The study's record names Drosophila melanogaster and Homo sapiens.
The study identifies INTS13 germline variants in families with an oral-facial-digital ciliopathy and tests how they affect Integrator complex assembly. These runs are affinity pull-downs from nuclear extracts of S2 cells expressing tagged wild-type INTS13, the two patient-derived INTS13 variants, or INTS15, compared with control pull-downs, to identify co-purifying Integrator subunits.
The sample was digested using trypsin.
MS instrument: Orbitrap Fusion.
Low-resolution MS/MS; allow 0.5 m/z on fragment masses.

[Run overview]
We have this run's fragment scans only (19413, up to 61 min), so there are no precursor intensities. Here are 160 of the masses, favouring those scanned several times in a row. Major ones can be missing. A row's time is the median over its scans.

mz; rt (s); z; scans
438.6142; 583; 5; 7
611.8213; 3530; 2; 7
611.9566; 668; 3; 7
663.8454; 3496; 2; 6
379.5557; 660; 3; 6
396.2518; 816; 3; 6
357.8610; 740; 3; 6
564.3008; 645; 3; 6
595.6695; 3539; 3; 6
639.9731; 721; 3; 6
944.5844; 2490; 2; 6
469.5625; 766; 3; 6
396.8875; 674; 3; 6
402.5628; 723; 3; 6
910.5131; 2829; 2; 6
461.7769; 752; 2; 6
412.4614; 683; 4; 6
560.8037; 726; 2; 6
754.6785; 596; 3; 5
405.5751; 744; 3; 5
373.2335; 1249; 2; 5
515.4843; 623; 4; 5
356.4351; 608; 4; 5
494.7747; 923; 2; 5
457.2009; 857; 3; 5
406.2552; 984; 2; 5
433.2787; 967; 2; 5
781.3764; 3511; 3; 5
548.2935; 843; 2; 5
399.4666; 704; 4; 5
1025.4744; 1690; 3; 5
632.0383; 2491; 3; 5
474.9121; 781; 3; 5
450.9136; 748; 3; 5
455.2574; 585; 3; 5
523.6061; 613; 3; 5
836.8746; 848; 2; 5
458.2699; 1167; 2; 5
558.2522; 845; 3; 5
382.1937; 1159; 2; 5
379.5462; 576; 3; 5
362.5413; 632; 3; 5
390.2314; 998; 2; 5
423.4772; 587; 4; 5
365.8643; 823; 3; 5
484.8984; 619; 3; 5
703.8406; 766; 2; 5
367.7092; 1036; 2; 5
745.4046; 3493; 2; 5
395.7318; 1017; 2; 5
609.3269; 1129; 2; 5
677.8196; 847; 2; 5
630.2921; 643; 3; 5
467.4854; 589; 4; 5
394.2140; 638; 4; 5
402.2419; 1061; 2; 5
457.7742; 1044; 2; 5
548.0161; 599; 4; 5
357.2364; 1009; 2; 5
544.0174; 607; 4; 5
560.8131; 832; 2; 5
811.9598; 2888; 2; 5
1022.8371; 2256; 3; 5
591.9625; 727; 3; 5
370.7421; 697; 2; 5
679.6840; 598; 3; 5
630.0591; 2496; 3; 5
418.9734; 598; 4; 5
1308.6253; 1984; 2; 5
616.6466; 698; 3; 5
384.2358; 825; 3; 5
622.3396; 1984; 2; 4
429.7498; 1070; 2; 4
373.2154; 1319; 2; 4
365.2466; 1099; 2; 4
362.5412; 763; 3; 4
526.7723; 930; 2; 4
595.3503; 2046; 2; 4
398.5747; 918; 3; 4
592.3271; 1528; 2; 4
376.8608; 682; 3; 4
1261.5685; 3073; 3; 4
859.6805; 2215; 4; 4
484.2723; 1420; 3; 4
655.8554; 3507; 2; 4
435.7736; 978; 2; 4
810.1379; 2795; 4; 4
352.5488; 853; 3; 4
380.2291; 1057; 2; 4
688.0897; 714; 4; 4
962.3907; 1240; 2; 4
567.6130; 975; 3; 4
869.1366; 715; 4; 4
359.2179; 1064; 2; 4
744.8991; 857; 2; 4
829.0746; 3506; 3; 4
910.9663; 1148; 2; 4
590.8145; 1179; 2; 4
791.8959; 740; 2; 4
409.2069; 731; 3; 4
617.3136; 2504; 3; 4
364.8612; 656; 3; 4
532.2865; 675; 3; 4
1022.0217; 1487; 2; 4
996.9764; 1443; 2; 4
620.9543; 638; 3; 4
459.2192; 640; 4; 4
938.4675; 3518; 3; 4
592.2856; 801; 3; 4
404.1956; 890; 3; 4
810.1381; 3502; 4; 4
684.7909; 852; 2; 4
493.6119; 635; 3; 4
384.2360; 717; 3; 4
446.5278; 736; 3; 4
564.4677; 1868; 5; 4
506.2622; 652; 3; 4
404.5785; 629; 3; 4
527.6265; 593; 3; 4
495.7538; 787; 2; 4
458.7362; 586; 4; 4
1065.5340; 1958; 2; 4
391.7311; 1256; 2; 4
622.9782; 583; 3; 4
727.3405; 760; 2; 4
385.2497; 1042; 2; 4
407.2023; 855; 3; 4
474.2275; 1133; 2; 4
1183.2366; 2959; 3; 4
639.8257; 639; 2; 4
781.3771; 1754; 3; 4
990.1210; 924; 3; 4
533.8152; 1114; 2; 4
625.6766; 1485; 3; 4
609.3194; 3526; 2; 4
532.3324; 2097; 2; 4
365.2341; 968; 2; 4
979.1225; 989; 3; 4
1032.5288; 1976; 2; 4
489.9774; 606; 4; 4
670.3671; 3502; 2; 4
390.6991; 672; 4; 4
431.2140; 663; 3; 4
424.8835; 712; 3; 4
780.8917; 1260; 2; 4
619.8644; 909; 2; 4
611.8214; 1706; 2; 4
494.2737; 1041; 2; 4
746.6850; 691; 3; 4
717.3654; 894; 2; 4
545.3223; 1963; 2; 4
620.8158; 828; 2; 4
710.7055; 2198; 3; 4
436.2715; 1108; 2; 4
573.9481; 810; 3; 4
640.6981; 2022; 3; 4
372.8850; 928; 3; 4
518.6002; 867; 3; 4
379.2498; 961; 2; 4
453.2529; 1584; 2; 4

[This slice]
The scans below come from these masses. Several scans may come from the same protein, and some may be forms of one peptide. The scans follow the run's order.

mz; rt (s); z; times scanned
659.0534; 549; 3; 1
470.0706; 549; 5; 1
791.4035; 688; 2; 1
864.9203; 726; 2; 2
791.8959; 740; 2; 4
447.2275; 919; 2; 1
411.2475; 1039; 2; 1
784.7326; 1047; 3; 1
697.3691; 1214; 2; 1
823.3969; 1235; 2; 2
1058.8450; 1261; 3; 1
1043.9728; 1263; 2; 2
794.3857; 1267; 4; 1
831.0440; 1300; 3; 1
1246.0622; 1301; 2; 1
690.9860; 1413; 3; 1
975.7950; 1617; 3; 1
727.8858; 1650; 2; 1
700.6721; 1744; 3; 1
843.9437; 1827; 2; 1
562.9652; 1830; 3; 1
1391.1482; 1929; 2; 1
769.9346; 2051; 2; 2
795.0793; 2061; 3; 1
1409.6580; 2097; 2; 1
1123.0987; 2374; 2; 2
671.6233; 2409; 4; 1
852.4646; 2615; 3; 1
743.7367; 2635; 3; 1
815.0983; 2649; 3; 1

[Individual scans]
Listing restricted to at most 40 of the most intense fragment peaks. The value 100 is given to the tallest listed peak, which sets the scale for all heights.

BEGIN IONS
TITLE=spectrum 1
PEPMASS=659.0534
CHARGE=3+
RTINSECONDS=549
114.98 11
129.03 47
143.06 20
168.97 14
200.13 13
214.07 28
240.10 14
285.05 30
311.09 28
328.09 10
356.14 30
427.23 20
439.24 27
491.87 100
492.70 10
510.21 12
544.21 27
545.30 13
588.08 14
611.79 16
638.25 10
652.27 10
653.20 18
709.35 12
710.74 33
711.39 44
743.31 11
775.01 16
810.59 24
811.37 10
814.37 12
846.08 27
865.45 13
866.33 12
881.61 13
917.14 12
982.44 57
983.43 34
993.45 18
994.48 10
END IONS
Peak annotations: {"y6": 544.21, "y8 +AK": 743.31, "y9 +A": 814.37, "y11 +PA": 982.44, "y11^2": 491.87, "y16^2": 711.39, "y17^2 +K": 775.01, "y18^2 +A": 810.59, "y19^2 +A": 846.08, "y20^2 +A": 881.61, "y20^3": 588.08, "y21^2 +A": 917.14, "y21^3": 611.79, "b2 +AA": 143.06, "b3 +A": 214.07, "b4 +A": 285.05, "b5 +A": 356.14, "b6 +A": 427.23, "b11": 865.45, "b12 +K": 993.45, "y1-H2O": 129.03, "a2": 114.98, "a5 or y11^3": 328.09, "b8 or b16^2": 652.27, "y6 13C": 545.30, "y11 13C": 983.43, "b12 13C": 994.48}
Likeliest peptide: AAAAAAKPAAAKPAAAKPAAASK
Certainty: 99%
From: Large ribosomal subunit protein eL22 (RpL22, P50887)

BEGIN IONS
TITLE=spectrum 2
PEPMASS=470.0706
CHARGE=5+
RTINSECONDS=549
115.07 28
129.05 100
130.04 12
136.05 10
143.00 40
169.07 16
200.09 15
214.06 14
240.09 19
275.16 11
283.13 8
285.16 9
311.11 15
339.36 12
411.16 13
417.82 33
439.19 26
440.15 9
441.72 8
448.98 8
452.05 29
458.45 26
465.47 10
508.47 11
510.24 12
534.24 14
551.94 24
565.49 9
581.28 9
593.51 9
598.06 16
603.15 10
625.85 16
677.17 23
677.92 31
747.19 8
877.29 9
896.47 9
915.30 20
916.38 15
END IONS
Compared with scan 1, the neutral mass is about 371.18 Da heavier. The peaks in common include that scan's b2, b3 and b4. Shifted by that mass, divided by the ion's charge: that scan's y11^2 to 677.17 (y15^2 here).
Peak annotations: {"y3 +AGK": 275.16, "y8": 747.19, "y10^2 +PA": 458.45, "y13^2 +AAK": 593.51, "y15^2 +PA": 677.17, "y15^3": 452.05, "y20^2": 896.47, "y20^3": 598.06, "b2 +AA": 143.00, "b3 +A": 214.06, "b4 +A": 285.16, "b14^2": 581.28, "b19^3": 534.24, "y1-H2O": 129.05, "a2": 115.07, "y10 or b22^2": 915.30}
Likeliest peptide: AAAAAAKPAAAKPAAAKPAAASKDAGK
Certainty: 90%
From: Large ribosomal subunit protein eL22 (RpL22, P50887)

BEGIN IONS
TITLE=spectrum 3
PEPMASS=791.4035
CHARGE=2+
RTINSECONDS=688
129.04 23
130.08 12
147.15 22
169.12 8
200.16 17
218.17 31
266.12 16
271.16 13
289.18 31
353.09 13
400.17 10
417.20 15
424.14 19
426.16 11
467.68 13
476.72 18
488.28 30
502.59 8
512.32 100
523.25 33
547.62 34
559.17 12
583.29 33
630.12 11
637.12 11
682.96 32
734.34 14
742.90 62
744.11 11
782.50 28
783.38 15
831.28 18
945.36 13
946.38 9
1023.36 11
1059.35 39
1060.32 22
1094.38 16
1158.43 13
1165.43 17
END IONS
Peak annotations: {"y1 +K": 147.15, "y2 +A": 218.17, "y3 +A": 289.18, "y4 +Q": 417.20, "y5 +A": 488.28, "y6 +A": 559.17, "y7 +A": 630.12, "y9 +SN": 831.28, "y10 +N": 945.36, "y11 +N": 1059.35, "y12 +V": 1158.43, "y16^2": 742.90, "b3 +PPA": 266.12, "b4 +S": 353.09, "b5 +A": 424.14, "b6 +V": 523.25, "b7 +N": 637.12, "b11": 1023.36, "b12 +A": 1094.38, "b13 +A": 1165.43, "y1-H2O": 129.04, "y2-H2O": 200.16, "y3-H2O": 271.16, "y4-NH3": 400.17, "b8-NH3": 734.34, "precursor-H2O^2": 782.50, "y10 13C": 946.38, "y11 13C": 1060.32}
Likeliest peptide: PPASAVNNSNAAAQAAK
Certainty: 99%
From: LD41464p (Dmel\CG17002, Q7JQT8)

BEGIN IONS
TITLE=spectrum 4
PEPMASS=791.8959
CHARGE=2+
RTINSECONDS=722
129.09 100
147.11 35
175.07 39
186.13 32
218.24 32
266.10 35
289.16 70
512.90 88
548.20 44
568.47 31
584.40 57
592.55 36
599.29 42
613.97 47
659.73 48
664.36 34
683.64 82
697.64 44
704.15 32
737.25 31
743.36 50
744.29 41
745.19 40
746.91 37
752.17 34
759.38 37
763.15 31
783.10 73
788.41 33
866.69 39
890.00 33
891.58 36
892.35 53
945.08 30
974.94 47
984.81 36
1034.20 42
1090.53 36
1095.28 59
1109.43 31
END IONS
Compared with scan 3, this peptide measures about 0.98 Da heavier. Shared peaks include scan 3's b3, y1, y2, y3 and y16^2.
Peak annotations: {"y1 +K": 147.11, "y2 +A": 218.24, "y3 +A": 289.16, "y8": 744.29, "y16^2": 743.36, "b3 +PPA": 266.10, "b8": 752.17, "b12": 1095.28, "y1-H2O": 129.09, "precursor-H2O^2": 783.10}
Likeliest peptide: PPASAVN(+0.98)NSNAAAQAAK
Certainty: 75%
Close rivals: PPASAVNN(+0.98)SNAAAQAAK 20%
The fragments leave the site open.
From: LD41464p (Dmel\CG17002, Q7JQT8)

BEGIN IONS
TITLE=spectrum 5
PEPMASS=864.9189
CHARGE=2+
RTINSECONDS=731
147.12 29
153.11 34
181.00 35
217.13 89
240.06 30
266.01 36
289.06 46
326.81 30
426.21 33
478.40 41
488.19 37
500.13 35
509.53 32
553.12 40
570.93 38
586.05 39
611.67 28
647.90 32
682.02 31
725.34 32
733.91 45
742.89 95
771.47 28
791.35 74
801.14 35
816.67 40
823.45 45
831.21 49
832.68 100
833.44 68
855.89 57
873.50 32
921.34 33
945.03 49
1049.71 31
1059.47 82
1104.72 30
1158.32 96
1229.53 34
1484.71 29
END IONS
Compared with scan 3, the neutral mass is about 147.03 Da heavier. The peaks in common include that scan's y1, y3, y5, y9, y11, y12 and y16^2. Shifted by that mass: that scan's b4 to 500.13 (b5 here).
Peak annotations: {"y1 +K": 147.12, "y3 +AA": 289.06, "y5 +AQ": 488.19, "y9": 831.21, "y11 +NN": 1059.47, "y12 +V": 1158.32, "y13 +A": 1229.53, "y16 +PAS": 1484.71, "y16^2": 742.89, "y17^2 +P": 791.35, "b5": 500.13, "b6-H2O": 553.12, "a2": 217.13, "b6 or y12-H2O^2": 570.93, "precursor-H2O^2": 855.89}
Likeliest peptide: M(+15.99)PPASAVNNSNAAAQAAK
Certainty: 99%
From: LD41464p (Dmel\CG17002, Q7JQT8)

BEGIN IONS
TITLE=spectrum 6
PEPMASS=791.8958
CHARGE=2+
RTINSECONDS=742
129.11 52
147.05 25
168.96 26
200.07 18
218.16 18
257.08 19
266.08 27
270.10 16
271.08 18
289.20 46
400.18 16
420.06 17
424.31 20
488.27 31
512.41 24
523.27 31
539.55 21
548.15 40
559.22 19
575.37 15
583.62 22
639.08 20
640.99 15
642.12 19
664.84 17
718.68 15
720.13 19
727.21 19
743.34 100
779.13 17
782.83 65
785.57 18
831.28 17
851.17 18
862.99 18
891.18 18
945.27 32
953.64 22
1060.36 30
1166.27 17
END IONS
Compared with scan 3, the neutral mass is about 0.98 Da heavier. Shared peaks include that scan's y1, y2, y3, y5, y6, y9, y10 and y16^2.
Peak annotations: {"y1 +K": 147.05, "y2 +A": 218.16, "y3 +A": 289.20, "y5 +AQ": 488.27, "y6 +A": 559.22, "y9 +SNA": 831.28, "y10 +N": 945.27, "y11 +N(+0.98)": 1060.36, "y16^2": 743.34, "b3 +PPA": 266.08, "b5 +SA": 424.31, "b6 +V": 523.27, "b10": 953.64, "b13 +AAA": 1166.27, "y1-H2O": 129.11, "y2-H2O": 200.07, "y3-H2O": 271.08, "y4-NH3": 400.18, "precursor-H2O^2": 782.83}
Likeliest peptide: PPASAVN(+0.98)NSNAAAQAAK
Certainty: 70%
Close rivals: PPASAVNN(+0.98)SNAAAQAAK 25%
The fragments leave the site open.
From: LD41464p (Dmel\CG17002, Q7JQT8)

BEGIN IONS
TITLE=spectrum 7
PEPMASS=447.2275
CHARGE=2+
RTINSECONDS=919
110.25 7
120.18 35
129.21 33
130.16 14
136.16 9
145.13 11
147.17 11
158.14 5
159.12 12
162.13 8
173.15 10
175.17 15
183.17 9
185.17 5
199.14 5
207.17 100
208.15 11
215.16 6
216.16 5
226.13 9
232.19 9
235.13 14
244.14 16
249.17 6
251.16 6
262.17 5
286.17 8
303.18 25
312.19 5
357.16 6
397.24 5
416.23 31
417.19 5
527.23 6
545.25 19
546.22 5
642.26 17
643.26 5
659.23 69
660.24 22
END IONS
Peak annotations: {"y1 +R": 175.17, "y2 +G": 232.19, "y3 +A": 303.18, "y4 +L": 416.23, "y5 +E": 545.25, "y6 +N": 659.23, "b2 +SF": 235.13, "y1-NH3": 158.14, "y2-NH3": 215.16, "y3-NH3": 286.17, "y5-H2O": 527.23, "a2": 207.17, "imm F": 120.18, "y4 13C": 417.19, "y5 13C": 546.22, "y6 13C": 660.24}
Likeliest peptide: SFNELAGR
Certainty: 99%
From: Integrator complex subunit 7 (defl, Q9VT41)

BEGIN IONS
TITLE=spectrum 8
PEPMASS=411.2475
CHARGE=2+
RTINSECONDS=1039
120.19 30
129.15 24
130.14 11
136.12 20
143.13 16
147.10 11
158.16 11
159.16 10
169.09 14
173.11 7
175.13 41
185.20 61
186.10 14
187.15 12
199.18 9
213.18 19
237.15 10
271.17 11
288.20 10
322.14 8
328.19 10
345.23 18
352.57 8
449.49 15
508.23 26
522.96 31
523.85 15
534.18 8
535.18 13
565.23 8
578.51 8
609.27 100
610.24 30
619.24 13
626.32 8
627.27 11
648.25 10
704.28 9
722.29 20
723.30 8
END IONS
Peak annotations: {"y1 +R": 175.13, "y2 +I": 288.20, "y3 +G": 345.23, "y4 +Y": 508.23, "y5 +T": 609.27, "y6 +L": 722.29, "b2 +VL": 213.18, "b5 +TYG": 534.18, "y2-NH3": 271.17, "y3-NH3": 328.19, "y6-H2O^2": 352.57, "a2": 185.20, "imm Y": 136.12, "y5 13C": 610.24, "y6 13C": 723.30}
Likeliest peptide: VLTYGIR
Certainty: 99%
From: Integrator complex subunit 7 (defl, Q9VT41)

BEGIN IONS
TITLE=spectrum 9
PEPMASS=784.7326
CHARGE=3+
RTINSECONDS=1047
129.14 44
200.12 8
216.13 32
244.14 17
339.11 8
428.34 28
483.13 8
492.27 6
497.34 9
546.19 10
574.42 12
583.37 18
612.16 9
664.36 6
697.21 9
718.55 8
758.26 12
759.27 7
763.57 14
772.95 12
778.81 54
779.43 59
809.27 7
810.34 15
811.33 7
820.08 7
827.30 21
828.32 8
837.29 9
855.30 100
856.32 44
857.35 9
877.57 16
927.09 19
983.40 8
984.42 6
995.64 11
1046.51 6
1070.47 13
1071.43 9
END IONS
Peak annotations: {"y2 +PK": 244.14, "y5 +SQS": 546.19, "y7 +PD": 758.26, "y8 +P": 855.30, "y8^2": 428.34, "y9 +K": 983.40, "y9^2": 492.27, "y10 +S": 1070.47, "y15^2": 763.57, "y16^2 +L": 820.08, "y17^2 +D": 877.57, "y18^2 +V": 927.09, "y19^2 +H": 995.64, "y20^3 +Y": 718.55, "b2 +QA": 200.12, "b7": 827.30, "y1-H2O": 129.14, "b4-NH3": 483.13, "b6-NH3": 697.21, "b7-H2O": 809.27, "b7-NH3": 810.34, "b9-H2O^2": 497.34, "b11-H2O^2": 583.37, "y8-H2O or b16-H2O^2": 837.29, "precursor-H2O^3": 778.81, "y7 13C": 759.27, "b7-NH3 13C": 811.33, "b7 13C": 828.32, "y8 13C": 856.32, "y9 13C": 984.42, "y10 13C": 1071.43}
Likeliest peptide: QAYHVDLPSATVSKPPDSQSPK
Certainty: 99%
From: LD41464p (Dmel\CG17002, Q7JQT8)

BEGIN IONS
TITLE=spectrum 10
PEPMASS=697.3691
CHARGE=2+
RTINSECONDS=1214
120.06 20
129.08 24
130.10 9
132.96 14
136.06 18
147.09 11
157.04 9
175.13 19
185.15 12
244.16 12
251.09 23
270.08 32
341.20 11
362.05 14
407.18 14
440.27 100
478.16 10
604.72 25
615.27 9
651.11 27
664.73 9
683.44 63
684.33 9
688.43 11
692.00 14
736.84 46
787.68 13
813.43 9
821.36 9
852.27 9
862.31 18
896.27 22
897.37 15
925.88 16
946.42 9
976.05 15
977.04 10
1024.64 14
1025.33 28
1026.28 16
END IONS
Peak annotations: {"y1 +K": 147.09, "y3 +TN": 362.05, "y8": 896.27, "y9 +E": 1025.33, "b2 +VG": 157.04, "b3 +L": 270.08, "y7-H2O": 821.36, "a4": 341.20, "a2 or y1-H2O": 129.08, "precursor-H2O^2": 688.43, "imm Y": 136.06, "y8 13C": 897.37, "y9 13C": 1026.28}
Likeliest peptide: VGLVEGSYNITNK
Certainty: 99%
From: Translation initiation factor eIF2B subunit beta (eIF2Bbeta, O76863)

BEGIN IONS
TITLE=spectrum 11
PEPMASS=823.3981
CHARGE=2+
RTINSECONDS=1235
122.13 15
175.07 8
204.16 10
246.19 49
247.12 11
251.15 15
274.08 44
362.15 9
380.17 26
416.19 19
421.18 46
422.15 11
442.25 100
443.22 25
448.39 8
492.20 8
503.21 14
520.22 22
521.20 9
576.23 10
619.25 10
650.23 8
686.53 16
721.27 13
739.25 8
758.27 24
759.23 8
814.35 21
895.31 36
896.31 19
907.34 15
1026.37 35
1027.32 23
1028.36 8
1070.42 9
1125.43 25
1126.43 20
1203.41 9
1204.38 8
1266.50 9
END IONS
Peak annotations: {"y1 +R": 175.07, "y4 +PVA": 442.25, "y7 +SND": 758.27, "y7^2": 380.17, "y8 +H": 895.31, "y8^2": 448.39, "y9 +M": 1026.37, "y10 +V": 1125.43, "y12^2 +FV": 686.53, "b2 +C(+57.02)I": 274.08, "b3 +F": 421.18, "b4 +V": 520.22, "b5 +V": 619.25, "b10": 1203.41, "b9-H2O": 1070.42, "a4": 492.20, "y2 or a2": 246.19, "b3 13C": 422.15, "y4 13C": 443.22, "b4 13C": 521.20, "y7 13C": 759.23, "y8 13C": 896.31, "y9 13C": 1027.32, "y10 13C": 1126.43, "b10 13C": 1204.38}
Likeliest peptide: C(+57.02)IFVVMHSNDPVAR via the M+1 peak
Certainty: 75%
Close rivals: C(+57.02)IFVVMHSN(+0.98)DPVAR 10%; none of these 15%
Deamidation and a 13C precursor both add about 1 Da.
From: Integrator complex subunit 7 (defl, Q9VT41)

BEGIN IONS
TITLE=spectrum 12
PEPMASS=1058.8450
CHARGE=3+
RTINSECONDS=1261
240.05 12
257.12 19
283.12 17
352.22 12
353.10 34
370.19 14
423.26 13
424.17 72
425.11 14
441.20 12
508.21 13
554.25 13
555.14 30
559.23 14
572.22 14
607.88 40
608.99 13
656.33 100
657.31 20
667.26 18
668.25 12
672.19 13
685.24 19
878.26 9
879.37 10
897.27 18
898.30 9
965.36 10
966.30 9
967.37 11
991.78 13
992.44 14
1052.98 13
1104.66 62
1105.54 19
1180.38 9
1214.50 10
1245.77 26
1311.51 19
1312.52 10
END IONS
Peak annotations: {"y10": 1214.50, "y10^2": 607.88, "y11 +P": 1311.51, "y11^2": 656.33, "y19^2": 992.44, "y22^2 +PGA": 1104.66, "y25^2 +PGQ": 1245.77, "b2 +QQ": 257.12, "b3 +L": 370.19, "b4 +A": 441.20, "b5 +M": 572.22, "b6 +L": 685.24, "b9 +PGQ": 967.37, "b2-NH3": 240.05, "b3-H2O": 352.22, "b3-NH3": 353.10, "b4-H2O": 423.26, "b4-NH3": 424.17, "b5-H2O": 554.25, "b5-NH3": 555.14, "b6-H2O": 667.26, "y4-NH3 or y9^2": 559.23, "precursor-H2O^3": 1052.98, "b4-NH3 13C": 425.11, "y11 13C": 1312.52}
Likeliest peptide: QQLAMLPGQPGAPSGSGSAQPPPGQQMHYTR
Certainty: 90%
From: LD41464p (Dmel\CG17002, Q7JQT8)

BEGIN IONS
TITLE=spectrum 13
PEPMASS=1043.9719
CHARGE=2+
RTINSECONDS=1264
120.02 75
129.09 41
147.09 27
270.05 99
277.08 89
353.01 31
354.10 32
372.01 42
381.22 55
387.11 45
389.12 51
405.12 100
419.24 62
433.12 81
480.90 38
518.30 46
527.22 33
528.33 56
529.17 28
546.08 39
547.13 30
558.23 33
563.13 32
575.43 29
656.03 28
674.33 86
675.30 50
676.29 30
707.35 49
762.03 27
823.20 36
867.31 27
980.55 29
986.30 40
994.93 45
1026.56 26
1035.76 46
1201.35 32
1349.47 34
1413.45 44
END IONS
Peak annotations: {"y1 +K": 147.09, "y4 +GNT": 419.24, "y7 +M(+15.99)EQ": 823.20, "y8 +Y": 986.30, "y11 +GSA": 1201.35, "y13 +PD": 1413.45, "y13^2": 707.35, "b3 +LGV": 270.05, "b5 +FE": 546.08, "b6 +Q": 674.33, "y1-H2O": 129.09, "b6-H2O": 656.03, "a4": 389.12, "imm F": 120.02, "b6 13C": 675.30}
Likeliest peptide: LGVFEQPDGSAYM(+15.99)EQGNTK
Certainty: 99%
From: FI07225p (Ski6, Q9VK19)

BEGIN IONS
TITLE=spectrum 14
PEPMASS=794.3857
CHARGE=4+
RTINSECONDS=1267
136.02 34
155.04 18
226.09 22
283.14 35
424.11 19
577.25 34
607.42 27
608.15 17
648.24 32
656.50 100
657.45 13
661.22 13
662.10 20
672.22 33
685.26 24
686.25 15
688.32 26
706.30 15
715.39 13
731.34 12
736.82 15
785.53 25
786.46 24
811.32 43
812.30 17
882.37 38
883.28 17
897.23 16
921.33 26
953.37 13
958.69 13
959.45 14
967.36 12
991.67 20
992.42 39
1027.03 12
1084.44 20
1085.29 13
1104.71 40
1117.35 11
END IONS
Same neutral mass as scan 12, in a different charge state and at about the same time. Recurring here: that scan's b6, b9, y11^2, y19^2 and y22^2.
Peak annotations: {"y9": 1117.35, "y11^2 +PP": 656.50, "y19^2": 992.42, "y22^2 +PGA": 1104.71, "y22^3": 736.82, "b6": 685.26, "b9 +PGQ": 967.36, "imm Y": 136.02}
Likeliest peptide: QQLAMLPGQPGAPSGSGSAQPPPGQQMHYTR
Certainty: 60%
Close rivals: none of these 40%
From: LD41464p (Dmel\CG17002, Q7JQT8), if the peptide is right

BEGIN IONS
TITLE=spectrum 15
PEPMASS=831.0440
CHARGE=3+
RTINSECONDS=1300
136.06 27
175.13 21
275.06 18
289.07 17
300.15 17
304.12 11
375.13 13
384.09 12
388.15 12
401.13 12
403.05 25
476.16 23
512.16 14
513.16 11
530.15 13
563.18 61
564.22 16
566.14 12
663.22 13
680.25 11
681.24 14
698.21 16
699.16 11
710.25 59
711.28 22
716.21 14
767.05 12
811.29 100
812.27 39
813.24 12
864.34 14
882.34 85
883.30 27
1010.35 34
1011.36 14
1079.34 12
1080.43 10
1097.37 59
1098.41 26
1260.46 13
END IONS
Peak annotations: {"y1 +R": 175.13, "y2 +E": 304.12, "y3 +A": 375.13, "y4 +T": 476.16, "y5 +S": 563.18, "y6 +F": 710.25, "y7 +T": 811.29, "y8 +A": 882.34, "y9 +Q": 1010.35, "y10 +S": 1097.37, "y11 +Y": 1260.46, "b4": 401.13, "b5 +E": 530.15, "b7 +SV": 716.21, "y8-H2O": 864.34, "y10-H2O": 1079.34, "b4-NH3": 384.09, "b5-H2O": 512.16, "b7-H2O or b12^2": 698.21, "imm Y": 136.06, "y5 13C": 564.22, "y6 13C": 711.28, "y7 13C": 812.27, "y8 13C": 883.30, "y9 13C": 1011.36, "y10 13C": 1098.41}
Likeliest peptide: GNQTESVINC(+57.02)QYSQATFSTAER
Certainty: 99%
From: FI07225p (Ski6, Q9VK19)

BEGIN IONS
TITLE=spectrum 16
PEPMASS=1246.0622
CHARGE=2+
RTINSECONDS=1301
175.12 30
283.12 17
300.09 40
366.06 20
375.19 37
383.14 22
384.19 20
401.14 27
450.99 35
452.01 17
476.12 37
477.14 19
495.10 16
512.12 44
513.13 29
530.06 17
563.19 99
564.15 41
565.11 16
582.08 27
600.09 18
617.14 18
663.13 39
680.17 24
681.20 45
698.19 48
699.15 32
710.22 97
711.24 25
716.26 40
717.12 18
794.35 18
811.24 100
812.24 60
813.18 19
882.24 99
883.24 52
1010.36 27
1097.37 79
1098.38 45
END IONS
Same neutral mass as scan 15, in a different charge state and at about the same time. Shared peaks include scan 15's y3, y4, y5, y6, y7, y8, y9 and y10.
Peak annotations: {"y1 +R": 175.12, "y3 +AE": 375.19, "y4 +T": 476.12, "y5 +S": 563.19, "y6 +F": 710.22, "y7 +T": 811.24, "y8 +A": 882.24, "y9 +Q": 1010.36, "y10 +S": 1097.37, "b3 +GNQ": 300.09, "b4 +T": 401.14, "b5 +E": 530.06, "b6 +S": 617.14, "b7 +V": 716.26, "y7-NH3": 794.35, "b3-NH3": 283.12, "b4-H2O": 383.14, "b5-H2O": 512.12, "b6-NH3": 600.09, "b7-H2O": 698.19, "y5 13C": 564.15, "y6 13C": 711.24, "b7 13C": 717.12, "y7 13C": 812.24, "y8 13C": 883.24, "y10 13C": 1098.38}
Likeliest peptide: GNQTESVINC(+57.02)QYSQATFSTAER
Certainty: 99%
From: FI07225p (Ski6, Q9VK19)

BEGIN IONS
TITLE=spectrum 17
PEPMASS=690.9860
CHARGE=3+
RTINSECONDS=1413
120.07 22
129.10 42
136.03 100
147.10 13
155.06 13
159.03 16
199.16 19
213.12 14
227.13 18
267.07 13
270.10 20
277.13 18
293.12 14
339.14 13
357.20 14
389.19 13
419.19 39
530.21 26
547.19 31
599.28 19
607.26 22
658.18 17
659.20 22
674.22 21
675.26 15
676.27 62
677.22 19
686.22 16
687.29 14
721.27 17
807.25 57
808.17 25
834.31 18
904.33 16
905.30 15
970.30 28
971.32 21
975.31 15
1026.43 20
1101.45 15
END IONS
Against scan 13, the neutral mass is about 15.99 Da lighter. Shared peaks include that scan's b3, b6, y1 and y4. Shifted by that mass: scan 13's y7 to 807.25, y8 to 970.30.
Peak annotations: {"y1 +K": 147.10, "y4 +GNT": 419.19, "y5 +Q": 547.19, "y6 +E": 676.27, "y7 +M": 807.25, "y8 +Y": 970.30, "b3 +LGV": 270.10, "b6 +FEQ": 674.22, "b11": 1101.45, "y1-H2O": 129.10, "y5-NH3": 530.21, "y6-H2O": 658.18, "y6-NH3": 659.20, "a4": 389.19, "imm F": 120.07, "imm Y": 136.03, "y6 13C": 677.22, "y7 13C": 808.17, "y8 13C": 971.32}
Likeliest peptide: LGVFEQPDGSAYMEQGNTK
Certainty: 90%
From: FI07225p (Ski6, Q9VK19)

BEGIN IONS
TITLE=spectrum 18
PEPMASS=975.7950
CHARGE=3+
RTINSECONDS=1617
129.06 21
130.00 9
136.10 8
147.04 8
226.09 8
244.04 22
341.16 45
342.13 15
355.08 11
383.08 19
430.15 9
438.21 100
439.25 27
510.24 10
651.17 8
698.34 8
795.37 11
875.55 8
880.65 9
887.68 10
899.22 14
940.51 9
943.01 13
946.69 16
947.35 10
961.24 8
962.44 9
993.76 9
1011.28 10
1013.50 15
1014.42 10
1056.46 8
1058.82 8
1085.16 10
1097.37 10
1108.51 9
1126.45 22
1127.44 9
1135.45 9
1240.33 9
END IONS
Peak annotations: {"y1 +K": 147.04, "y2 +P": 244.04, "y3 +P": 341.16, "y4 +P": 438.21, "y7 +DEL": 795.37, "b4": 510.24, "b6 +ST": 698.34, "b9 +AED": 1013.50, "b10 +L": 1126.45, "y1-H2O": 129.06, "y2-H2O": 226.09, "b10-H2O": 1108.51, "b16-H2O^2": 875.55, "imm Y": 136.10, "y4 13C": 439.25, "b10 13C": 1127.44}
Likeliest peptide: KYAFSTAEDLIVDENAM(+15.99)DTDELPPPK
Certainty: 90%
From: Integrator complex subunit 7 (defl, Q9VT41)

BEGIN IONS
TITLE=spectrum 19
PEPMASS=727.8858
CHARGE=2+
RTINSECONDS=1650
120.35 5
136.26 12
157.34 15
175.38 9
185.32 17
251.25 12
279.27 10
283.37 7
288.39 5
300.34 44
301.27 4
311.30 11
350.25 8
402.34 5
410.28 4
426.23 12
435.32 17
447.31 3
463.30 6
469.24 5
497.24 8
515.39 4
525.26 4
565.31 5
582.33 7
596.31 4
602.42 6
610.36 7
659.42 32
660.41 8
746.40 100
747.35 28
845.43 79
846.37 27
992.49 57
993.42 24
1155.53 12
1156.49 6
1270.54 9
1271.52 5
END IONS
Peak annotations: {"y1 +R": 175.38, "y2 +L": 288.39, "y4 +NL": 515.39, "y5 +S": 602.42, "y6 +G": 659.42, "y7 +S": 746.40, "y8 +V": 845.43, "y9 +F": 992.49, "y10 +Y": 1155.53, "y11 +D": 1270.54, "b2 +LA": 185.32, "b3 +D": 300.34, "b4 +Y": 463.30, "b5 +F": 610.36, "a2": 157.34, "a4": 435.32, "a5": 582.33, "y4-H2O or y9^2": 497.24, "imm Y": 136.26, "y6 13C": 660.41, "y7 13C": 747.35, "y8 13C": 846.37, "y9 13C": 993.42, "y10 13C": 1156.49, "y11 13C": 1271.52}
Likeliest peptide: LADYFVSGSNLLR
Certainty: 99%
From: Integrator complex subunit 7 (defl, Q9VT41)

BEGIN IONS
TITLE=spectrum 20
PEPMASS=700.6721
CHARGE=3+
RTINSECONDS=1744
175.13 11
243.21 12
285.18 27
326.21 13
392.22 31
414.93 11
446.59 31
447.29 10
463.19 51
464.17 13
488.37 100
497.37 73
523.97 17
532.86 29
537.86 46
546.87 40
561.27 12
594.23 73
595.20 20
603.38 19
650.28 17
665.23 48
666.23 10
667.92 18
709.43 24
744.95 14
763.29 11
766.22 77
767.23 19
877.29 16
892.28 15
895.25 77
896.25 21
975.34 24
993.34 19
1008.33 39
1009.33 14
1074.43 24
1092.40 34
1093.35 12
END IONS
Peak annotations: {"y1 +R": 175.13, "y3 +GC(+57.02)": 392.22, "y4 +A": 463.19, "y5 +M": 594.23, "y6 +A": 665.23, "y7 +T": 766.22, "y8 +E": 895.25, "y9 +I": 1008.33, "b2 +FH": 285.18, "b5 +IDH": 650.28, "b6 +L": 763.29, "b7 +E": 892.28, "b7^2": 446.59, "b8 +T": 993.34, "b8^2": 497.37, "b9 +V": 1092.40, "b9^2": 546.87, "b10^2 +I": 603.38, "b11^2 +E": 667.92, "y8-H2O": 877.29, "b8-H2O": 975.34, "b9-H2O": 1074.43, "b9-H2O^2": 537.86, "b12-H2O^2": 709.43, "b13-H2O^2": 744.95, "y4 13C": 464.17, "y5 13C": 595.20, "y6 13C": 666.23, "y7 13C": 767.23, "y8 13C": 896.25, "y9 13C": 1009.33, "b9 13C": 1093.35}
Likeliest peptide: FHIDHLETVIETAMAGC(+57.02)R
Certainty: 99%
From: FI07225p (Ski6, Q9VK19)

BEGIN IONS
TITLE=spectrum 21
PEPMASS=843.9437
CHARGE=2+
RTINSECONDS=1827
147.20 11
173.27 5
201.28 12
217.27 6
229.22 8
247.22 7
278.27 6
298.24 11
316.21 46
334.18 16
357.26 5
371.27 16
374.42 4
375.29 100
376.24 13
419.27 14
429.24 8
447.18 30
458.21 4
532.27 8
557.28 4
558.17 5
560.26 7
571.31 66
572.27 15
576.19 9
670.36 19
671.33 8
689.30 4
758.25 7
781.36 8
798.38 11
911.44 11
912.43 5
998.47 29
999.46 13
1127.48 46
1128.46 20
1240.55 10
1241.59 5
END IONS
Peak annotations: {"y1 +K": 147.20, "y2 +M": 278.27, "y3 +P": 375.29, "y5 +PV": 571.31, "y6 +V": 670.36, "y7 +Q": 798.38, "y8 +L": 911.44, "y9 +S": 998.47, "y10 +E": 1127.48, "y11 +I": 1240.55, "b2 +IS": 201.28, "b3 +D": 316.21, "b4 +M": 447.18, "b5 +I": 560.26, "b6 +E": 689.30, "y3-H2O": 357.26, "y7-NH3": 781.36, "b3-H2O": 298.24, "b4-H2O": 429.24, "b7-H2O": 758.25, "a2": 173.27, "a4": 419.27, "a5": 532.27, "y3 13C": 376.24, "y5 13C": 572.27, "y8 13C": 912.43, "y10 13C": 1128.46, "y11 13C": 1241.59}
Likeliest peptide: ISDMIESLQVPVPMK
Certainty: 99%
From: Integrator complex subunit 7 (defl, Q9VT41)

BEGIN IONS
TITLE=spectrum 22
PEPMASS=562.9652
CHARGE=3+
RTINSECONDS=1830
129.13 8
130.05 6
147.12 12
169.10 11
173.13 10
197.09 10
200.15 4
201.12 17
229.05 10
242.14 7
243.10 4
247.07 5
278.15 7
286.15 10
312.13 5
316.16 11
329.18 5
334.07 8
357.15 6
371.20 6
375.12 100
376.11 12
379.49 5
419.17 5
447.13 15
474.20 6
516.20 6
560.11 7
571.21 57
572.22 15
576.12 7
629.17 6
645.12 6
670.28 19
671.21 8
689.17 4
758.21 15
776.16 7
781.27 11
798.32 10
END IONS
Same neutral mass as scan 21, in a different charge state and at about the same time. Recurring here: that scan's b5, b6, y1, y2, y3, y5, y6 and y7.
Peak annotations: {"y1 +K": 147.12, "y2 +M": 278.15, "y3 +P": 375.12, "y4 +V": 474.20, "y5 +P": 571.21, "y5^2": 286.15, "y6 +V": 670.28, "y7 +Q": 798.32, "b2 +IS": 201.12, "b3 +D": 316.16, "b4 +M": 447.13, "b5 +I": 560.11, "b6 +E": 689.17, "b7 +S": 776.16, "y3-H2O": 357.15, "y7-NH3": 781.27, "b7-H2O": 758.21, "a2": 173.13, "y3 13C": 376.11, "y5 13C": 572.22}
Likeliest peptide: ISDMIESLQVPVPMK
Certainty: 99%
From: Integrator complex subunit 7 (defl, Q9VT41)

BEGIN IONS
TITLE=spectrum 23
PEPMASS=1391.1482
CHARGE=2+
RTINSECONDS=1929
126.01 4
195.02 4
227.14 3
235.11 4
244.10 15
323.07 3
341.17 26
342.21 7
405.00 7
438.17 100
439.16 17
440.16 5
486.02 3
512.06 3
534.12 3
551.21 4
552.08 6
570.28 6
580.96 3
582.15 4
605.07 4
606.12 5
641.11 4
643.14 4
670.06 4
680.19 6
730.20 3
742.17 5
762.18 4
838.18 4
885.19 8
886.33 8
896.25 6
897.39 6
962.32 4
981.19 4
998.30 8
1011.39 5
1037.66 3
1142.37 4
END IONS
Against scan 18, the neutral mass is about 144.08 Da lighter. Recurring here: that scan's y2, y3 and y4.
Peak annotations: {"y2 +PK": 244.10, "y3 +P": 341.17, "y4 +P": 438.17, "y5 +L": 551.21, "y6 +E": 680.19, "y8 +TD": 896.25, "y9 +D": 1011.39, "y10 +M": 1142.37, "b2 +YA": 235.11, "b5 +FST": 570.28, "b6 +A": 641.11, "b8 +ED": 885.19, "b9 +L": 998.30, "y2-NH3": 227.14, "y3-H2O": 323.07, "y5-NH3": 534.12, "b5-H2O": 552.08, "a7": 742.17, "y4 13C": 439.16}
Likeliest peptide: YAFSTAEDLIVDENAMDTDELPPPK
Certainty: 99%
From: Integrator complex subunit 7 (defl, Q9VT41)

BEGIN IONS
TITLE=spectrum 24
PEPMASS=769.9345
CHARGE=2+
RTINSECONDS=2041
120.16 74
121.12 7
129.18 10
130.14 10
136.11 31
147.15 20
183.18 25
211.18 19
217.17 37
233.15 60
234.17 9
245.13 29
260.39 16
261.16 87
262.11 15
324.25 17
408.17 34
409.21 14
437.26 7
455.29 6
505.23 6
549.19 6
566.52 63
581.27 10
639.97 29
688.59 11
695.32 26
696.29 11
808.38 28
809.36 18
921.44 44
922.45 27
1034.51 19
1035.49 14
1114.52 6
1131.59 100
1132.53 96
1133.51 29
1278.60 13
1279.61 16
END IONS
Peak annotations: {"y1 +K": 147.15, "y5": 581.27, "y6 +N": 695.32, "y7 +I": 808.38, "y8 +L": 921.44, "y9 +I": 1034.51, "y10 +P": 1131.59, "y10^2": 566.52, "y11 +F": 1278.60, "y11^2": 639.97, "y12^2 +P": 688.59, "b2 +YP": 261.16, "b3 +F": 408.17, "b4 +P": 505.23, "b11": 1279.61, "a2": 233.15, "imm F": 120.16, "y6 13C": 696.29, "y7 13C": 809.36, "y8 13C": 922.45, "y9 13C": 1035.49}
Likeliest peptide: YPFPILINSSFIK
Certainty: 99%
From: Integrator complex subunit 7 (defl, Q9VT41)

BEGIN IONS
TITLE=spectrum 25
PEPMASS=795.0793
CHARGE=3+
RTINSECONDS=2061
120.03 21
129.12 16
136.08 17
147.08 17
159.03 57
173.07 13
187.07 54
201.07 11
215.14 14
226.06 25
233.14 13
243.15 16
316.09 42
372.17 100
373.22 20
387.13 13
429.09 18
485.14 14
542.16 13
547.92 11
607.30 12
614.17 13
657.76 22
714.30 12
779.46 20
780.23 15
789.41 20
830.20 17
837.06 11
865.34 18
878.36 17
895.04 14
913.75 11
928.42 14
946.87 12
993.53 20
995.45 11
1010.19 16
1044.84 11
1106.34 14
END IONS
Peak annotations: {"y1 +K": 147.08, "y3 +PQ": 372.17, "y4 +L": 485.14, "y4^2": 243.15, "y7 +GC(+57.02)Y": 865.34, "y15^2": 878.36, "b2 +SV": 187.07, "b3 +E": 316.09, "b4 +I": 429.09, "b5 +L": 542.16, "b9": 928.42, "y8-NH3": 995.45, "b15-H2O^2": 779.46, "a2": 159.03, "precursor-H2O^3": 789.41, "imm Y": 136.08, "y3 13C": 373.22}
Likeliest peptide: SVEILSSLVLQTTM(+15.99)GC(+57.02)YLPQK
Certainty: 99%
From: Integrator complex subunit 7 (defl, Q9VT41)

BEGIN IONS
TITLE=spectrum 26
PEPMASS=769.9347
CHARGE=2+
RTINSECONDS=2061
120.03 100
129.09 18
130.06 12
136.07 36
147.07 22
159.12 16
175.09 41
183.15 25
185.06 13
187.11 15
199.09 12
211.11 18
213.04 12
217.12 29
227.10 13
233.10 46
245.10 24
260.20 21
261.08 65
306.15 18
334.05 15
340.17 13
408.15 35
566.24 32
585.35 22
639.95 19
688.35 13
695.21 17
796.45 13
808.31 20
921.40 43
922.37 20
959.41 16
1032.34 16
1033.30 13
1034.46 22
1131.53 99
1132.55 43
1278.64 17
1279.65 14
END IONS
Same precursor as scan 24 and at about the same time. Shared peaks include scan 24's y7, y8, y9, y10, y10^2, y11, y11^2 and y12^2.
Peak annotations: {"y1 +K": 147.07, "y2 +I": 260.20, "y6": 695.21, "y7 +I": 808.31, "y8 +L": 921.40, "y9 +I": 1034.46, "y10 +P": 1131.53, "y10^2": 566.24, "y11 +F": 1278.64, "y11^2": 639.95, "y12^2 +P": 688.35, "b2 +YP": 261.08, "b3 +F": 408.15, "y1-H2O": 129.09, "a2": 233.10, "imm F": 120.03, "y8 13C": 922.37}
Likeliest peptide: YPFPILINSSFIK
Certainty: 99%
From: Integrator complex subunit 7 (defl, Q9VT41)

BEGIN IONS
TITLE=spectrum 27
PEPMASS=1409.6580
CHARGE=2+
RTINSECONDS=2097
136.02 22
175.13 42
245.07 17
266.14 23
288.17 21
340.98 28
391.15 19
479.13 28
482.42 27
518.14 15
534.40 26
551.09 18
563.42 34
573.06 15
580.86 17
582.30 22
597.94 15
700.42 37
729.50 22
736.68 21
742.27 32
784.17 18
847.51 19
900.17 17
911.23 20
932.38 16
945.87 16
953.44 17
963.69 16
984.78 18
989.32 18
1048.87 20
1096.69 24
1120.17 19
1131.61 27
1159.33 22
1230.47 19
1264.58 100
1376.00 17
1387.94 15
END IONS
Peak annotations: {"y1 +R": 175.13, "y2 +L": 288.17, "y4 +FQ": 563.42, "y5 +H": 700.42, "y7 +C(+57.02)E": 989.32, "y9 +GL": 1159.33, "y10 +A": 1230.47, "y19^2": 1131.61, "y22^2 +PPA": 1264.58, "b8": 742.27, "imm Y": 136.02}
Likeliest peptide: GAYPPANAELMC(+57.02)EALAGLC(+57.02)EHFQLR
Certainty: 90%
From: Integrator complex subunit 7 (defl, Q9VT41)

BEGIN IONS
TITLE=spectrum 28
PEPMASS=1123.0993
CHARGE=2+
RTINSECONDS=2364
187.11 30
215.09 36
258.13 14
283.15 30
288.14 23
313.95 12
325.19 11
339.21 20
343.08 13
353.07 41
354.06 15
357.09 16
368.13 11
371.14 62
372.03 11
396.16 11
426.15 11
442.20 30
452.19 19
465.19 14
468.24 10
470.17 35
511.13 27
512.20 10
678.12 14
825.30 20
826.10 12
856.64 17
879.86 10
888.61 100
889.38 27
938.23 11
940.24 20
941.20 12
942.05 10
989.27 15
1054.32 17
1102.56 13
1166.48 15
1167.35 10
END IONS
Peak annotations: {"y2 +LR": 288.14, "y5 +M(+15.99)QD": 678.12, "y6 +F": 825.30, "y7 +D": 940.24, "y9 +LL": 1166.48, "y15^2": 888.61, "b2 +TL": 215.09, "b4 +VG": 371.14, "b5 +V": 470.17, "b4-H2O": 353.07, "b5-H2O": 452.19, "a2": 187.11, "a4": 343.08, "a5": 442.20, "b4 13C": 372.03, "y6 13C": 826.10, "y7 13C": 941.20, "y9 13C": 1167.35}
Likeliest peptide: TLVGVPGQLDVLLDFM(+15.99)QDLR
Certainty: 90%
From: Integrator complex subunit 7 (defl, Q9VT41)

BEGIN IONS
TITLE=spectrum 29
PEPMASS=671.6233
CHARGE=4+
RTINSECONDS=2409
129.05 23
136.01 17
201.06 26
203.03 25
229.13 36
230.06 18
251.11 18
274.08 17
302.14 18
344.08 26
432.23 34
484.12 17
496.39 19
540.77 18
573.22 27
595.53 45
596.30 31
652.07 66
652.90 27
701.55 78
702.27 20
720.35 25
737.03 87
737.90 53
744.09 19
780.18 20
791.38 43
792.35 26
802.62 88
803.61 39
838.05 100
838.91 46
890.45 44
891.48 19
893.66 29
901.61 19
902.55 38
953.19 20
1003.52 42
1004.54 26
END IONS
Peak annotations: {"y5": 573.22, "y6 +F": 720.35, "y7 +A": 791.38, "y8 +V": 890.45, "y9 +L": 1003.52, "y12^2 +LSV": 652.07, "y13^2 +V": 701.55, "y14^2 +A": 737.03, "y15^2 +M": 802.62, "y16^2 +A": 838.05, "b2 +LD": 229.13, "b3 +D": 344.08, "b7": 780.18, "b10^2 +TQA": 540.77, "y6-H2O": 702.27, "a2": 201.06, "imm Y": 136.01, "y7 13C": 792.35, "y8 13C": 891.48, "y9 13C": 1004.54}
Likeliest peptide: LDDYTTATQAMAVLSVLVAFGLKKK
Certainty: 99%
From: Integrator complex subunit 7 (defl, Q9VT41)

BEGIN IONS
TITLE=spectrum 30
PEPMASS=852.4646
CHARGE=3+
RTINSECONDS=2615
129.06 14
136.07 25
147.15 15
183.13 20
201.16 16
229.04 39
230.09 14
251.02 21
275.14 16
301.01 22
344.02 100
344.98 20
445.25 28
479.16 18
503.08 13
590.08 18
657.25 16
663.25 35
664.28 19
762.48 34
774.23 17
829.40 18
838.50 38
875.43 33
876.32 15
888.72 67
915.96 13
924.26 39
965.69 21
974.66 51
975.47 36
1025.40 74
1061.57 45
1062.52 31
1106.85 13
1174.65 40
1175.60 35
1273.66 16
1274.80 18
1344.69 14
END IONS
Against scan 29, the neutral mass is about 128.09 Da lighter. Recurring here: scan 29's b2 and b3. Moved by the same mass, divided by the ion's charge: scan 29's y5 to 445.25 (y4 here), y7 to 663.25 (y6 here), y8 to 762.48 (y7 here), y9 to 875.43 (y8 here), y16^2 to 774.23 (y15^2 here).
Peak annotations: {"y1 +K": 147.15, "y2 +K": 275.14, "y4 +GL": 445.25, "y6 +AF": 663.25, "y7 +V": 762.48, "y8 +L": 875.43, "y10 +SV": 1061.57, "y11 +L": 1174.65, "y12 +V": 1273.66, "y13 +A": 1344.69, "y15^2 +AM": 774.23, "y17^2 +TQ": 888.72, "y18^2 +A": 924.26, "y20^2 +TT": 1025.40, "y21^2 +Y": 1106.85, "b2 +LD": 229.04, "b3 +D": 344.02, "y19-H2O^2": 965.69, "b5-H2O": 590.08, "a4": 479.16, "y1-H2O or y2-H2O^2": 129.06, "y16-NH3^2 or y16-H2O^2": 829.40, "y19^2 or y9": 974.66, "imm Y": 136.07, "y6 13C": 664.28, "y8 13C": 876.32, "y10 13C": 1062.52, "y11 13C": 1175.60}
Likeliest peptide: LDDYTTATQAMAVLSVLVAFGLKK
Certainty: 99%
From: Integrator complex subunit 7 (defl, Q9VT41)

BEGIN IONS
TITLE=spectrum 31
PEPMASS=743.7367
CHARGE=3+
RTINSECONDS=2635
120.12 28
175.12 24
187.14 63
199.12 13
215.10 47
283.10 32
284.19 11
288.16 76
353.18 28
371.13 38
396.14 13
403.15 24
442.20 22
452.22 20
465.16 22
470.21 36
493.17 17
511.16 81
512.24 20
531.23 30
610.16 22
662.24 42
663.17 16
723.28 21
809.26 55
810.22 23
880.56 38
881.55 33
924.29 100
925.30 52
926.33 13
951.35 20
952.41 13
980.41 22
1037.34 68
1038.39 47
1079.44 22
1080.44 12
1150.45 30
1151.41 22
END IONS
Relative to scan 28, the neutral mass is about 16.00 Da lighter. Shared peaks include scan 28's b2, b4, b5 and y2. Moved by the same mass, divided by the ion's charge: that scan's y5 to 662.24, y6 to 809.26, y7 to 924.29, y9 to 1150.45, y15^2 to 880.56.
Peak annotations: {"y1 +R": 175.12, "y2 +L": 288.16, "y3 +D": 403.15, "y4 +Q": 531.23, "y5 +M": 662.24, "y6 +F": 809.26, "y7 +D": 924.29, "y8 +L": 1037.34, "y9 +L": 1150.45, "y15^2": 880.56, "b2 +TL": 215.10, "b4 +VG": 371.13, "b5 +V": 470.21, "b10": 980.41, "b11 +V": 1079.44, "b4-H2O": 353.18, "b5-H2O": 452.22, "a2": 187.14, "a5": 442.20, "imm F": 120.12, "y5 13C": 663.17, "y6 13C": 810.22, "y7 13C": 925.30, "y8 13C": 1038.39, "b11 13C": 1080.44, "y9 13C": 1151.41}
Likeliest peptide: TLVGVPGQLDVLLDFMQDLR
Certainty: 99%
From: Integrator complex subunit 7 (defl, Q9VT41)

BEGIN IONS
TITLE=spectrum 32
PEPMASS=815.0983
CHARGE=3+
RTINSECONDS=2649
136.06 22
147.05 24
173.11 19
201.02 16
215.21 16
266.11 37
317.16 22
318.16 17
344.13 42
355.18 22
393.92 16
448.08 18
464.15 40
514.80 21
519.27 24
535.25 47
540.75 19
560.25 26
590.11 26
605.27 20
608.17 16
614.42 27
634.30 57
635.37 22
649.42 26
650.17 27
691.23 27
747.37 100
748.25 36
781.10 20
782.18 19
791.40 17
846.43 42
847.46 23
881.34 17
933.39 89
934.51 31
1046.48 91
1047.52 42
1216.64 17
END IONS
Peak annotations: {"y1 +K": 147.05, "y3 +GL": 317.16, "y4 +F": 464.15, "y5 +A": 535.25, "y6 +V": 634.30, "y7 +L": 747.37, "y8 +V": 846.43, "y9 +S": 933.39, "y10 +L": 1046.48, "y12 +AV": 1216.64, "b3 +LDD": 344.13, "b5 +YT": 608.17, "b6^2 +T": 355.18, "b8 +AT": 881.34, "b10^2 +QA": 540.75, "b11^2 +M(+15.99)": 614.42, "b12^2 +A": 650.17, "b5-H2O": 590.11, "b6-H2O": 691.23, "b11-H2O^2": 605.27, "a2": 201.02, "imm Y": 136.06, "y6 13C": 635.37, "y7 13C": 748.25, "y8 13C": 847.46, "y9 13C": 934.51, "y10 13C": 1047.52}
Likeliest peptide: LDDYTTATQAM(+15.99)AVLSVLVAFGLK
Certainty: 99%
From: Integrator complex subunit 7 (defl, Q9VT41)

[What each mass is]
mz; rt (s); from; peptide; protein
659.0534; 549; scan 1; AAAAAAKPAAAKPAAAKPAAASK; RpL22
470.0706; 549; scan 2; AAAAAAKPAAAKPAAAKPAAASKDAGK; RpL22
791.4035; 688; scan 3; PPASAVNNSNAAAQAAK; LD41464p (Q7JQT8)
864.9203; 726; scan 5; M(+15.99)PPASAVNNSNAAAQAAK; LD41464p (Q7JQT8)
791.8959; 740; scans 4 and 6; PPASAVN(+0.98)NSNAAAQAAK (site uncertain); LD41464p (Q7JQT8)
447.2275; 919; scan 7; SFNELAGR; defl
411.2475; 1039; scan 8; VLTYGIR; defl
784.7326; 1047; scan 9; QAYHVDLPSATVSKPPDSQSPK; LD41464p (Q7JQT8)
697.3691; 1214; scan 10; VGLVEGSYNITNK; eIF2Bbeta
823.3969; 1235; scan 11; C(+57.02)IFVVMHSNDPVAR via the M+1 peak (uncertain); defl
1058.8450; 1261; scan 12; QQLAMLPGQPGAPSGSGSAQPPPGQQMHYTR; LD41464p (Q7JQT8)
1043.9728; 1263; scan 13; LGVFEQPDGSAYM(+15.99)EQGNTK; Ski6
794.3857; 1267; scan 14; QQLAMLPGQPGAPSGSGSAQPPPGQQMHYTR (uncertain); LD41464p (Q7JQT8), if the peptide is right
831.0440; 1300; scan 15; GNQTESVINC(+57.02)QYSQATFSTAER; Ski6
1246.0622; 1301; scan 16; GNQTESVINC(+57.02)QYSQATFSTAER; Ski6
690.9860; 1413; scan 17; LGVFEQPDGSAYMEQGNTK; Ski6
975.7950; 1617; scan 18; KYAFSTAEDLIVDENAM(+15.99)DTDELPPPK; defl
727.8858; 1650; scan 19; LADYFVSGSNLLR; defl
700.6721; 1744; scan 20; FHIDHLETVIETAMAGC(+57.02)R; Ski6
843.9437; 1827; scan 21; ISDMIESLQVPVPMK; defl
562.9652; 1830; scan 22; ISDMIESLQVPVPMK; defl
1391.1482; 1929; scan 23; YAFSTAEDLIVDENAMDTDELPPPK; defl
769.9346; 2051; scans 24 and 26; YPFPILINSSFIK; defl
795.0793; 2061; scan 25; SVEILSSLVLQTTM(+15.99)GC(+57.02)YLPQK; defl
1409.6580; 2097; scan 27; GAYPPANAELMC(+57.02)EALAGLC(+57.02)EHFQLR; defl
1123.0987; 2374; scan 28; TLVGVPGQLDVLLDFM(+15.99)QDLR; defl
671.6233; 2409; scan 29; LDDYTTATQAMAVLSVLVAFGLKKK; defl
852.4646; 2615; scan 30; LDDYTTATQAMAVLSVLVAFGLKK; defl
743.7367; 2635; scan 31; TLVGVPGQLDVLLDFMQDLR; defl
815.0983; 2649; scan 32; LDDYTTATQAM(+15.99)AVLSVLVAFGLK; defl

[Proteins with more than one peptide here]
- Scans 1 and 2: 2 peptides of Large ribosomal subunit protein eL22 (RpL22, P50887). These scans cover residues 65-91 of its 299 residues.
- Scans 3, 4, 5, 6, 9 and 12: 4 peptides of LD41464p (Dmel\CG17002, Q7JQT8). These scans cover residues 1-18, 237-258 and 388-418 of its 421 residues. Scan 14 may belong here too.
- Scans 7, 8, 11, 18, 19, 21, 22, 23, 24, 25, 26, 27, 28, 29, 30, 31 and 32: 14 peptides of Integrator complex subunit 7 (defl, Q9VT41). These scans cover residues 57-82, 108-121, 182-196, 247-266, 276-283, 349-373, 410-416, 440-490 and 520-540 of its 1001 residues.
- Scans 13, 15, 16, 17 and 20: 3 peptides of FI07225p (Ski6, Q9VK19). These scans cover residues 30-48, 61-82 and 202-219 of its 246 residues.